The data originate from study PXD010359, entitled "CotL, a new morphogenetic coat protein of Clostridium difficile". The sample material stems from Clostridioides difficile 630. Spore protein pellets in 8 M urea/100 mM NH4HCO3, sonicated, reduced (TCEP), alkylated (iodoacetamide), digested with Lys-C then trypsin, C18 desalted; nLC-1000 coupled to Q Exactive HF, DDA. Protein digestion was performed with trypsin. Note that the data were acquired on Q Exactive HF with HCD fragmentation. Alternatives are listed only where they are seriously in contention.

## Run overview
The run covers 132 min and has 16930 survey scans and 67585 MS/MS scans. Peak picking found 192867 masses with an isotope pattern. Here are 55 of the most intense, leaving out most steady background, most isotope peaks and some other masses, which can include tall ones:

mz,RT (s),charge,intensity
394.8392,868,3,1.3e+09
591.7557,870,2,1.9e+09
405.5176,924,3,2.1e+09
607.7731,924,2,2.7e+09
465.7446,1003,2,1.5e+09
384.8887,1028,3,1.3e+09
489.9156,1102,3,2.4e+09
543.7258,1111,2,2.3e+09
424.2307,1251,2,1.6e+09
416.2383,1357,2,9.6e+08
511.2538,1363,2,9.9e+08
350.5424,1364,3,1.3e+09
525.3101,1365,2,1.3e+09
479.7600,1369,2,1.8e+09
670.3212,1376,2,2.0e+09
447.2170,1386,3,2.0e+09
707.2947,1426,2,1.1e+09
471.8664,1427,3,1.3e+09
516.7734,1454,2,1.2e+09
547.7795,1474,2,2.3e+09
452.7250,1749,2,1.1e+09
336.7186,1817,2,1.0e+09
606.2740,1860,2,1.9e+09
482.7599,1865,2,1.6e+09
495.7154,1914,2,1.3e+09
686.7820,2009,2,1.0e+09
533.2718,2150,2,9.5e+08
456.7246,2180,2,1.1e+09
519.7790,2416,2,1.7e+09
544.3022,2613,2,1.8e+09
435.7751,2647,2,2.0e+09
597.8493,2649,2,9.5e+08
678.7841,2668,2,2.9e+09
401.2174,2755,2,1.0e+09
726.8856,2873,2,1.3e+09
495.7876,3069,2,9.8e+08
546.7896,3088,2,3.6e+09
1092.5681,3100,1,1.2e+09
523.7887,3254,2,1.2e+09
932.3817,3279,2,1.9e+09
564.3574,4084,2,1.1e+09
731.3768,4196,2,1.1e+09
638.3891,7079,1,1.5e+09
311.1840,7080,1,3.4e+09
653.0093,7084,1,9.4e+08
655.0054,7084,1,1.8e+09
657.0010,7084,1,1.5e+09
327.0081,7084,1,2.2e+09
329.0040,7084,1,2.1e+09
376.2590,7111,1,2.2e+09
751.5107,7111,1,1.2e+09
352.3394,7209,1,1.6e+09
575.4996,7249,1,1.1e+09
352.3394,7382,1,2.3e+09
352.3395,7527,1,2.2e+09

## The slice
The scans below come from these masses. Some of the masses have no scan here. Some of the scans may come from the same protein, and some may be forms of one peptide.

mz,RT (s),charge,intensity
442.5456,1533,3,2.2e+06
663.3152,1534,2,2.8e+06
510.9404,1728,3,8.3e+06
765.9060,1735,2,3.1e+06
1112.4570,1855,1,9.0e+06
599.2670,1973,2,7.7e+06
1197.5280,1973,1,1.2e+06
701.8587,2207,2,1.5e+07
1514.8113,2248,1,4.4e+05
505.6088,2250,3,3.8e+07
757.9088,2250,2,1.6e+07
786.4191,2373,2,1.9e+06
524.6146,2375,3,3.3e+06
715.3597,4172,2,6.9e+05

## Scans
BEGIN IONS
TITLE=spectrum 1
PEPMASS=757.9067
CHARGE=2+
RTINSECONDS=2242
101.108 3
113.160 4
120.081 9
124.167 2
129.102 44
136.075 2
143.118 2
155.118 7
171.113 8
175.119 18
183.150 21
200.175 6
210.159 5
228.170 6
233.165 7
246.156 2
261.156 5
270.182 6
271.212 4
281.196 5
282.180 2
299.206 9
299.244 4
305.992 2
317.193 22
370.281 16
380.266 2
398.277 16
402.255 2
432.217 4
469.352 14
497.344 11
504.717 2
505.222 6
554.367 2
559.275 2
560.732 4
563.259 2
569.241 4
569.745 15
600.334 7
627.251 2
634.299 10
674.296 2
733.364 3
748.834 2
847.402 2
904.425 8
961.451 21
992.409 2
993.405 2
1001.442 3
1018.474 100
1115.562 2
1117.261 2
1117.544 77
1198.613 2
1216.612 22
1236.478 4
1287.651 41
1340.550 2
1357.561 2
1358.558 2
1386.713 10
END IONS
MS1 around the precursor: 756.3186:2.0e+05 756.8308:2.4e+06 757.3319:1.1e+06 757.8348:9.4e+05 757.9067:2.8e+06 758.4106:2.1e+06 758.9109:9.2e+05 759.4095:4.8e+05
Candidate sequences:
- KVAVVGGGNVAMDAAR	high, 99%
From: Glutamate synthase (aspB1, Q18C58)
Peak labels: 1018.474 y11, 1117.544 y12, 1287.651 y14, 317.193 y3, 1216.612 y13, 961.451 y10, 175.119 y1, 398.277 b4, 370.281 a4, 469.352 a5, 497.344 b5, 634.299 y6, 1386.713 y15, 299.206 b3, 904.425 y9, 171.113 internal VA, 270.182 internal VAV, 228.170 b2, 200.175 a2, 210.159 b2-H2O, 281.196 b3-H2O, 271.212 a3, 432.217 y4, 1001.442 y11-NH3, 733.364 y7, 101.108 a1, 143.118 internal VA-CO, 246.156 y2, 847.402 y8, 380.266 b4-H2O, 282.180 b3-NH3, 554.367 b6, 1198.613 b13, 563.259 y5, 559.275 y12^2

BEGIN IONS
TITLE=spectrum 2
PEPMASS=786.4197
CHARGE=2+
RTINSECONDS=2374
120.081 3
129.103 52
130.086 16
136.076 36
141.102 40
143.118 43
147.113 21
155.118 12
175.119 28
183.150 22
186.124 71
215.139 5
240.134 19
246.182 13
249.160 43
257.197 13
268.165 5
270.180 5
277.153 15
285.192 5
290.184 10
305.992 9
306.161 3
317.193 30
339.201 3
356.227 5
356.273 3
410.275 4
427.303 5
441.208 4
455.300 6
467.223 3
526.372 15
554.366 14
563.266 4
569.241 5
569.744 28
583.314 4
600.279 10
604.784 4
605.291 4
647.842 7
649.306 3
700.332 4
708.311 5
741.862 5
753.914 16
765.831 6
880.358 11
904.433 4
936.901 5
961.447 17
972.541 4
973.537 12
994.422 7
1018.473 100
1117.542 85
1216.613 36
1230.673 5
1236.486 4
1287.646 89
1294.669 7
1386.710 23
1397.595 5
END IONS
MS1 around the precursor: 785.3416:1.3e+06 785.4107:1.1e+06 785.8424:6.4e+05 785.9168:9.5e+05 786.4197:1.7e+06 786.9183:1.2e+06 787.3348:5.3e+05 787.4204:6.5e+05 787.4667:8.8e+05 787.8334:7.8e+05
Against scan 1, this peptide measures about 57.03 Da heavier. Shared peaks include that scan's y5, y9, y10, y11, y12, y13, y14 and y15. Moved by the same mass: scan 1's b2 to 285.192, b3 to 356.227, b4 to 455.300, b5 to 554.366.
Candidate sequences:
- K(cam)VAVVGGGNVAMDAAR	medium, 80%
- (cam)-KVAVVGGGNVAMDAAR	very low, 5%
The fragments leave the site open.
From: Glutamate synthase (aspB1, Q18C58)
Peak labels for the leading candidate: 1018.473 y11, 1287.646 y14, 1117.542 y12, 1216.613 y13, 317.193 y3, 175.119 y1, 1386.710 y15, 961.447 y10, 526.372 a5, 554.366 b5, 257.197 a2, 455.300 b4, 427.303 a4, 285.192 b2, 268.165 b2-NH3, 270.180 internal VAV, 356.227 b3, 904.433 y9, 563.266 y5, 339.201 b3-NH3

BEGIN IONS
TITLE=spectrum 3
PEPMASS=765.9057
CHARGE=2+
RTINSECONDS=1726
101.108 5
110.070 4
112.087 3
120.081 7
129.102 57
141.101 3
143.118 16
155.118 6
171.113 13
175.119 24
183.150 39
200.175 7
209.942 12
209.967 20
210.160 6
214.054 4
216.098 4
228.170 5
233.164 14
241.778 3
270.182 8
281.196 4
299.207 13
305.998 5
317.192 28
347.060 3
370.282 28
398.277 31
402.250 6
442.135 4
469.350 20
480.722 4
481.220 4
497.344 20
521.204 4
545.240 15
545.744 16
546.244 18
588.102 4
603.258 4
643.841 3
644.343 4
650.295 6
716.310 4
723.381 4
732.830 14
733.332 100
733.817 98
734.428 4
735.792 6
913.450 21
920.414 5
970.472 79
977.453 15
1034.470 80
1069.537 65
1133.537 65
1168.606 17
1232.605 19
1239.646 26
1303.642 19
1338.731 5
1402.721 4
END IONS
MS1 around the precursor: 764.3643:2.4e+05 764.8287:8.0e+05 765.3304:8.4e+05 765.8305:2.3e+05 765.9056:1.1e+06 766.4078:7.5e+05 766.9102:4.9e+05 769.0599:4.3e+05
Relative to scan 1, this peptide measures about 16.00 Da heavier. Shared peaks include scan 1's b2, b3, b4, b5, y1 and y3. Moved by the same mass: that scan's y6 to 650.295, y10 to 977.453, y11 to 1034.470, y12 to 1133.537, y13 to 1232.605.
Candidate sequences:
- KVAVVGGGNVAM(ox)DAAR	high, 99%
From: Glutamate synthase (aspB1, Q18C58)
Peak labels: 1034.470 y11, 970.472 y11-CH4SO, 1069.537 y12-CH4SO, 1133.537 y12, 398.277 b4, 317.192 y3, 370.282 a4, 1239.646 y14-CH4SO, 175.119 y1, 913.450 y10-CH4SO, 469.350 a5, 497.344 b5, 1303.642 y14, 1232.605 y13, 1168.606 y13-CH4SO, 977.453 y10, 299.207 b3, 270.182 internal VAV, 200.175 a2, 650.295 y6, 210.160 b2-H2O, 228.170 b2, 101.108 a1, 281.196 b3-H2O, 1402.721 y15, 112.087 immonium R-NH3

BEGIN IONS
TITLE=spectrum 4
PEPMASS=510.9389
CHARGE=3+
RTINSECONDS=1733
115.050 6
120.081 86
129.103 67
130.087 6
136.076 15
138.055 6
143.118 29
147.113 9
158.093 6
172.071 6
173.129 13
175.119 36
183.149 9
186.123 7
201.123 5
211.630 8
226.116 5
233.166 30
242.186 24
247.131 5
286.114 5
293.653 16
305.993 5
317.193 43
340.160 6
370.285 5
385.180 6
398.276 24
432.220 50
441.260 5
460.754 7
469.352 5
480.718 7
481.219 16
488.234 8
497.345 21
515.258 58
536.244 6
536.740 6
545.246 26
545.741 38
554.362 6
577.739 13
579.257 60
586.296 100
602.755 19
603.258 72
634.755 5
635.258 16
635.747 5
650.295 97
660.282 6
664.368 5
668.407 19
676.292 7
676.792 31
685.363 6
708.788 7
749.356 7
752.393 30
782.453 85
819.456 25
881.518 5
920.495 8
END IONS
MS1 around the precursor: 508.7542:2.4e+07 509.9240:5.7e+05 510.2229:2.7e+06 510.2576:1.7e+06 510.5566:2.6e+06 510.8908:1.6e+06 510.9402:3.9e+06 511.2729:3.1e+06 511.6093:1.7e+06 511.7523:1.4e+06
The same neutral mass as scan 3, in a different charge state and at about the same time. The peaks in common include scan 3's b4, b5, y1, y3 and y6.
Candidate sequences:
- KVAVVGGGNVAM(ox)DAAR	high, 99%
From: Glutamate synthase (aspB1, Q18C58)
Peak labels: 586.296 y6-CH4SO, 650.295 y6, 782.453 b9, 579.257 y5, 515.258 y5-CH4SO, 432.220 y4, 317.193 y3, 175.119 y1, 398.276 b4, 497.345 b5, 668.407 b8, 480.718 y10-NH3^2, 749.356 y7, 685.363 y7-CH4SO, 554.362 b6, 158.093 y1-NH3, 172.071 internal GGG, 881.518 b10, 370.285 a4, 469.352 a5, 286.114 internal GGGN, 441.260 b10^2

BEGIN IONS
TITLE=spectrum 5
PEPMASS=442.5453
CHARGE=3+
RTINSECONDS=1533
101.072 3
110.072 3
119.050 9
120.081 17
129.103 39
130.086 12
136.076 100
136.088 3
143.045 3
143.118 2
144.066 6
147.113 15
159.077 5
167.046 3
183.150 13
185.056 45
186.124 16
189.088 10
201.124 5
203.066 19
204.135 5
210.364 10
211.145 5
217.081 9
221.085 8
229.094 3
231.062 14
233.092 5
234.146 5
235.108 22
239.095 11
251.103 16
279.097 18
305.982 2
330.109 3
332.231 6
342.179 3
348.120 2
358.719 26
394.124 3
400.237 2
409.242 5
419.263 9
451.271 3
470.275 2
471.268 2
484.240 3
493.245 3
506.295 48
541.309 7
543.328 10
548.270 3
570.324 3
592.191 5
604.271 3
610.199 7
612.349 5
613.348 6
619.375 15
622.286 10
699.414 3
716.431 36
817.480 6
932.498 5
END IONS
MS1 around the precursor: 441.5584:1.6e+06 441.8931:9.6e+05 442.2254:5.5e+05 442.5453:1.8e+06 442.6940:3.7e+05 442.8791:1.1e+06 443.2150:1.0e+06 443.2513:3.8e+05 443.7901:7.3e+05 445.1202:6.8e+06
Candidate sequences:
- DDYDTPISSGKK	high, 98%
From: Glutamate synthase (aspB1, Q18C58)
Peak labels: 136.076 immonium Y, 506.295 y5, 129.103 y1-H2O, 716.431 y7, 358.719 y7^2, 203.066 a2, 279.097 internal DY, 186.124 internal GK, 251.103 internal DY-CO, 619.375 y6, 147.113 y1, 231.062 b2, 183.150 internal PI-CO, 130.086 y1-NH3, 189.088 internal DT-CO, 217.081 internal DT, 419.263 y4, 610.199 b5, 817.480 y8, 332.231 y3, 409.242 y8^2, 592.191 b5-H2O, 201.124 internal IS, 211.145 internal PI, 932.498 y9, 394.124 b3, 570.324 internal PISSGK, 699.414 y7-NH3, 400.237 y8-H2O^2

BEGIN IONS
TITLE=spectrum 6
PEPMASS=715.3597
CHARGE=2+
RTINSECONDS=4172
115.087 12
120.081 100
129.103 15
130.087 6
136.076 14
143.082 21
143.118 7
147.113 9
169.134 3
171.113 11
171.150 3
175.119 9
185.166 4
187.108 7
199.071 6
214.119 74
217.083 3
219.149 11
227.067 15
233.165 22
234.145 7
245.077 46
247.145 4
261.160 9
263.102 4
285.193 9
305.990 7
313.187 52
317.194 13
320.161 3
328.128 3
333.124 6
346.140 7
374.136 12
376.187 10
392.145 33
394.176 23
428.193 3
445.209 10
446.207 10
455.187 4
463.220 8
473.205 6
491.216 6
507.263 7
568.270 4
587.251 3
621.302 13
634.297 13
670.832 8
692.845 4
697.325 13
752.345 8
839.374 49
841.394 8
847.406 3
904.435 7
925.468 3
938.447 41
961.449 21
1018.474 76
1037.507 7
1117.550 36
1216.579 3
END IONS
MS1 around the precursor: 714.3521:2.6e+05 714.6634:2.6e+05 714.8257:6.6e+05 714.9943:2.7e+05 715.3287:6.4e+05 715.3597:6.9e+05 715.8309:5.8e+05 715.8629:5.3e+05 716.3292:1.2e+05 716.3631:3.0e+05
Compared with scan 1, this peptide measures about 85.09 Da lighter. Shared peaks include that scan's y1, y3, y6, y8, y9, y10, y11 and y12. Shifted by that mass: scan 1's b2 to 143.082 (b1 here), b3 to 214.119 (b2 here), b4 to 313.187 (b3 here).
Candidate sequences:
- (carb)-VAVVGGGNVAMDAAR	fairly high, 90%
From: Glutamate synthase (aspB1, Q18C58)
Peak labels: 1018.474 y11, 214.119 b2, 313.187 b3, 1117.550 y12, 961.449 y10, 143.082 b1, 634.297 y6, 317.194 y3, 115.087 a1, 175.119 y1, 285.193 a3, 904.435 y9, 847.406 y8

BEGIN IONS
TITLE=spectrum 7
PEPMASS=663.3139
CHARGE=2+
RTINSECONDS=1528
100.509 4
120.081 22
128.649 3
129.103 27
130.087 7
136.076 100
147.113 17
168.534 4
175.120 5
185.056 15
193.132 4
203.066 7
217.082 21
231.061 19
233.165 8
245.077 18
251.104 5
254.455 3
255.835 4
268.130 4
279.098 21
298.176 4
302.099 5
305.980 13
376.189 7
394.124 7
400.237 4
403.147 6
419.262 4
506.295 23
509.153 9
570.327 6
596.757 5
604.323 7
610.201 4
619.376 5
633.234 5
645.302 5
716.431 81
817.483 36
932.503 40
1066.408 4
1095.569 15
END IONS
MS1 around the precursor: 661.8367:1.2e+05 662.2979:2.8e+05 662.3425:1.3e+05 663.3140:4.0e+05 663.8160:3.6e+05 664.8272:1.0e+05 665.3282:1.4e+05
The same neutral mass as scan 5, at another charge and at about the same time. Shared peaks include that scan's b5, y1, y4, y5, y6, y7, y8 and y9.
Candidate sequences:
- DDYDTPISSGKK	high, 99%
From: Glutamate synthase (aspB1, Q18C58)
Peak labels: 136.076 immonium Y, 716.431 y7, 932.503 y9, 817.483 y8, 129.103 y1-H2O, 506.295 y5, 217.082 internal DT, 279.098 internal DY, 231.061 b2, 147.113 y1, 1095.569 y10, 509.153 b4, 130.087 y1-NH3, 394.124 b3, 203.066 a2, 570.327 internal PISSGK, 251.104 internal DY-CO, 619.376 y6, 298.176 internal PIS, 610.201 b5, 419.262 y4, 400.237 y8-H2O^2

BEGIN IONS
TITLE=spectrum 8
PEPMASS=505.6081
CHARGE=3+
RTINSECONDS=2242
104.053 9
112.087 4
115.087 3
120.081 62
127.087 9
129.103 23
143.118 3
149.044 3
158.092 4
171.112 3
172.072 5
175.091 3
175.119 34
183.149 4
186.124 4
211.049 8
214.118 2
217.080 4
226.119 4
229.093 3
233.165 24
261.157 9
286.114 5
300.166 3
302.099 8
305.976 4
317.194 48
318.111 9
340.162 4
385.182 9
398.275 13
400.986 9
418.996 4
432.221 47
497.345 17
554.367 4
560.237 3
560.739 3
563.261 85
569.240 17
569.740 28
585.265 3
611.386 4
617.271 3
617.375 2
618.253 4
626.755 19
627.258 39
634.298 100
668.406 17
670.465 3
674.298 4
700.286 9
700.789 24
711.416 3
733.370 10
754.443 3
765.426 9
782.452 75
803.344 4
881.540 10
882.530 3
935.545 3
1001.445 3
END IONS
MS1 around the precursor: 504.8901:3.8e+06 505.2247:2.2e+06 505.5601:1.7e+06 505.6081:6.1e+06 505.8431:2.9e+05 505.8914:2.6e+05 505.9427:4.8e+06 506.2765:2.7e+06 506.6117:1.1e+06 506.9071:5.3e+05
Same neutral mass as scan 1, in a different charge state and at about the same time. Recurring here: that scan's b5, b6, y1, y3, y4, y5, y6 and y7.
Candidate sequences:
- KVAVVGGGNVAMDAAR	high, 99%
From: Glutamate synthase (aspB1, Q18C58)
Peak labels: 634.298 y6, 563.261 y5, 782.452 b9, 317.194 y3, 432.221 y4, 175.119 y1, 497.345 b5, 668.406 b8, 398.275 b4, 733.370 y7, 104.053 immonium M, 765.426 b9-NH3, 318.111 internal AMD, 172.072 internal GN, 286.114 internal GGGN, 611.386 b7, 158.092 y1-NH3, 554.367 b6, 112.087 immonium R-NH3, 186.124 internal NV-CO, 617.271 y6-NH3, 171.112 internal VA, 1001.445 y11-NH3, 229.093 internal GGN, 143.118 internal VA-CO, 300.166 y3-NH3, 214.118 internal NV

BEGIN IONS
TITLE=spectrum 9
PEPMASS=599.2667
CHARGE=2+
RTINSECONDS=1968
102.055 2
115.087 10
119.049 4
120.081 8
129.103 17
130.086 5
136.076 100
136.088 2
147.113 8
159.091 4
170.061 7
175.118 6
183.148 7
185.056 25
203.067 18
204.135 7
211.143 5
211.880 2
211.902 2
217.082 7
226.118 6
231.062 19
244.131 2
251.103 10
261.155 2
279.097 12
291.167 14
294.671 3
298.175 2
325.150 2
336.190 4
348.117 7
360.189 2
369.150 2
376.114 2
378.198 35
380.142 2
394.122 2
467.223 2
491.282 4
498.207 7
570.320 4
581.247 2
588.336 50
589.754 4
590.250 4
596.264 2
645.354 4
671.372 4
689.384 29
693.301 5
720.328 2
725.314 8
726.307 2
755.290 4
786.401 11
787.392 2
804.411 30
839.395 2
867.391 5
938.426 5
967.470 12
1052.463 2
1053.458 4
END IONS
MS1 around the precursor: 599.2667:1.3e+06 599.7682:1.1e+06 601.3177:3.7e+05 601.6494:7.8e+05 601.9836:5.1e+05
Relative to scan 7, the neutral mass is about 128.09 Da lighter. Shared peaks include scan 7's b2, b3 and y1. Shifted by that mass: that scan's y4 to 291.167 (y3 here), y5 to 378.198 (y4 here), y6 to 491.282 (y5 here), y7 to 588.336 (y6 here), y8 to 689.384 (y7 here).
Candidate sequences:
- DDYDTPISSGK	high, 99%
From: Glutamate synthase (aspB1, Q18C58)
Peak labels: 136.076 immonium Y, 588.336 y6, 378.198 y4, 804.411 y8, 689.384 y7, 231.062 b2, 203.067 a2, 129.103 y1-H2O, 291.167 y3, 279.097 internal DY, 967.470 y9, 786.401 y8-H2O, 251.103 internal DY-CO, 147.113 y1, 217.082 internal DT, 183.148 internal PI-CO, 204.135 y2, 211.143 internal PI, 130.086 y1-NH3, 491.282 y5, 570.320 y6-H2O, 336.190 y7-H2O^2, 671.372 y7-H2O, 294.671 y6^2, 787.392 y8-NH3, 298.175 internal PIS, 394.122 b3, 376.114 b3-H2O, 360.189 y4-H2O

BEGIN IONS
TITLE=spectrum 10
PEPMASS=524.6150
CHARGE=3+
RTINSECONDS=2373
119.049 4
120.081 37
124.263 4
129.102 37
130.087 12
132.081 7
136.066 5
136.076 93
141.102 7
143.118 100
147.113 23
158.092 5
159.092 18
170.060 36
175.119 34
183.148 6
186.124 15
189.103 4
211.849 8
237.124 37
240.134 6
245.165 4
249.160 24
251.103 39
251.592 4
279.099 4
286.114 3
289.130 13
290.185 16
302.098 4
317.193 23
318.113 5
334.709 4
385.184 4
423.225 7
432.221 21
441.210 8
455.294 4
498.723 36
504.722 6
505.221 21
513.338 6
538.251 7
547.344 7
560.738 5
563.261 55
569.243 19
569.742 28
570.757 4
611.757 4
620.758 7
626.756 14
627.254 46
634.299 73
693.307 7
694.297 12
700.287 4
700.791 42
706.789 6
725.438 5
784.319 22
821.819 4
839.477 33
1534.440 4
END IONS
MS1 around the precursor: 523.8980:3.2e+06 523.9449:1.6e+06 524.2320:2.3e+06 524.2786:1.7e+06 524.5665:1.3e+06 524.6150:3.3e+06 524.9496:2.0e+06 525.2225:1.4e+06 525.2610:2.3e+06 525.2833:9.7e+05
Relative to scan 8, this peptide measures about 57.02 Da heavier. Recurring here: that scan's y1, y3, y4, y5 and y6. Shifted by that mass: scan 8's b4 to 455.294, b8 to 725.438, b9 to 839.477.
Candidate sequences:
- K(cam)VAVVGGGNVAMDAAR	low, 60%
- (cam)-KVAVVGGGNVAMDAAR	very low, 5%
The fragments leave the site open.
From: Glutamate synthase (aspB1, Q18C58), if the peptide is right
Peak labels for the leading candidate: 634.299 y6, 563.261 y5, 175.119 y1, 839.477 b9, 317.193 y3, 432.221 y4, 318.113 internal AMD, 725.438 b8, 158.092 y1-NH3, 334.709 b7^2, 455.294 b4, 286.114 internal GGGN

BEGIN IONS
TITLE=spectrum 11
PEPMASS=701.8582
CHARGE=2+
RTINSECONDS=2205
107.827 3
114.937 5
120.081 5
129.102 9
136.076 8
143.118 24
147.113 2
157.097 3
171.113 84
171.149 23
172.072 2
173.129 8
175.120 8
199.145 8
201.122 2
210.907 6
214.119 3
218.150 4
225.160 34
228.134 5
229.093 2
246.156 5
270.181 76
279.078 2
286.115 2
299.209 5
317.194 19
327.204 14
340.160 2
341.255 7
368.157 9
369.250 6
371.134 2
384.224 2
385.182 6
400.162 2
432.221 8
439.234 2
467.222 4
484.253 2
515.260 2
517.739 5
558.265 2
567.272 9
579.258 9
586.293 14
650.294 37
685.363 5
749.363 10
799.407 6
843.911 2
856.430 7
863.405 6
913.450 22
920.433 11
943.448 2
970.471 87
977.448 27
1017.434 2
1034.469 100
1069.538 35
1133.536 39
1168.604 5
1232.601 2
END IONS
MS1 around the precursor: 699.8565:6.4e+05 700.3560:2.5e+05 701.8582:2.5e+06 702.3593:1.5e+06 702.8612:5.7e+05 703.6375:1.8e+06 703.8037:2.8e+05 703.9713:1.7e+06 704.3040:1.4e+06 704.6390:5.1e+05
Against scan 4, this peptide measures about 128.09 Da lighter. Shared peaks include that scan's y1, y3, y4, y5, y6 and y7. Shifted by that mass: scan 4's b4 to 270.181 (b3 here), b5 to 369.250 (b4 here).
Candidate sequences:
- VAVVGGGNVAM(ox)DAAR	high, 99%
From: Glutamate synthase (aspB1, Q18C58)
Peak labels: 1034.469 y11, 970.471 y11-CH4SO, 171.113 b2, 270.181 b3, 1133.536 y12, 650.294 y6, 1069.538 y12-CH4SO, 977.448 y10, 143.118 a2, 171.149 internal VV-CO, 913.450 y10-CH4SO, 317.194 y3, 327.204 internal AVVG, 586.293 y6-CH4SO, 920.433 y9, 749.363 y7, 567.272 y12^2, 129.102 internal VG-CO, 579.258 y5, 432.221 y4, 199.145 internal VV, 175.120 y1, 856.430 y9-CH4SO, 341.255 a4, 369.250 b4, 799.407 y8-CH4SO, 863.405 y8, 685.363 y7-CH4SO, 1168.604 y13-CH4SO, 517.739 y11^2, 246.156 y2, 214.119 internal NV, 157.097 internal VG, 286.115 internal GGGN, 515.260 y5-CH4SO, 1232.601 y13, 558.265 y12-H2O^2, 1017.434 y11-NH3, 229.093 internal GGN, 172.072 internal GN

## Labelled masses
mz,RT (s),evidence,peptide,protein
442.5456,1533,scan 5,DDYDTPISSGKK,aspB1
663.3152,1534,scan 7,DDYDTPISSGKK,aspB1
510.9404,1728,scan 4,KVAVVGGGNVAM(ox)DAAR,aspB1
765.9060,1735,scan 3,KVAVVGGGNVAM(ox)DAAR,aspB1
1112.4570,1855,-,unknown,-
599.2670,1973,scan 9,DDYDTPISSGK,aspB1
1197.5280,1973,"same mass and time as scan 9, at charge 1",DDYDTPISSGK,aspB1
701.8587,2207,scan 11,VAVVGGGNVAM(ox)DAAR,aspB1
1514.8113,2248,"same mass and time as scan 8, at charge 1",KVAVVGGGNVAMDAAR,aspB1
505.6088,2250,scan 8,KVAVVGGGNVAMDAAR,aspB1
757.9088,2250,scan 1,KVAVVGGGNVAMDAAR,aspB1
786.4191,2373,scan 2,K(cam)VAVVGGGNVAMDAAR (site uncertain),aspB1
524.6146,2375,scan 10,K(cam)VAVVGGGNVAMDAAR (uncertain),"aspB1, if the peptide is right"
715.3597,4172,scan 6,(carb)-VAVVGGGNVAMDAAR,aspB1

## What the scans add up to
- Scans 1, 2, 3, 4, 5, 6, 7, 8, 9 and 11: 4 peptides of Glutamate synthase (aspB1, Q18C58). These scans cover residues 271-297 of its 464 residues. Scan 10 may belong here too.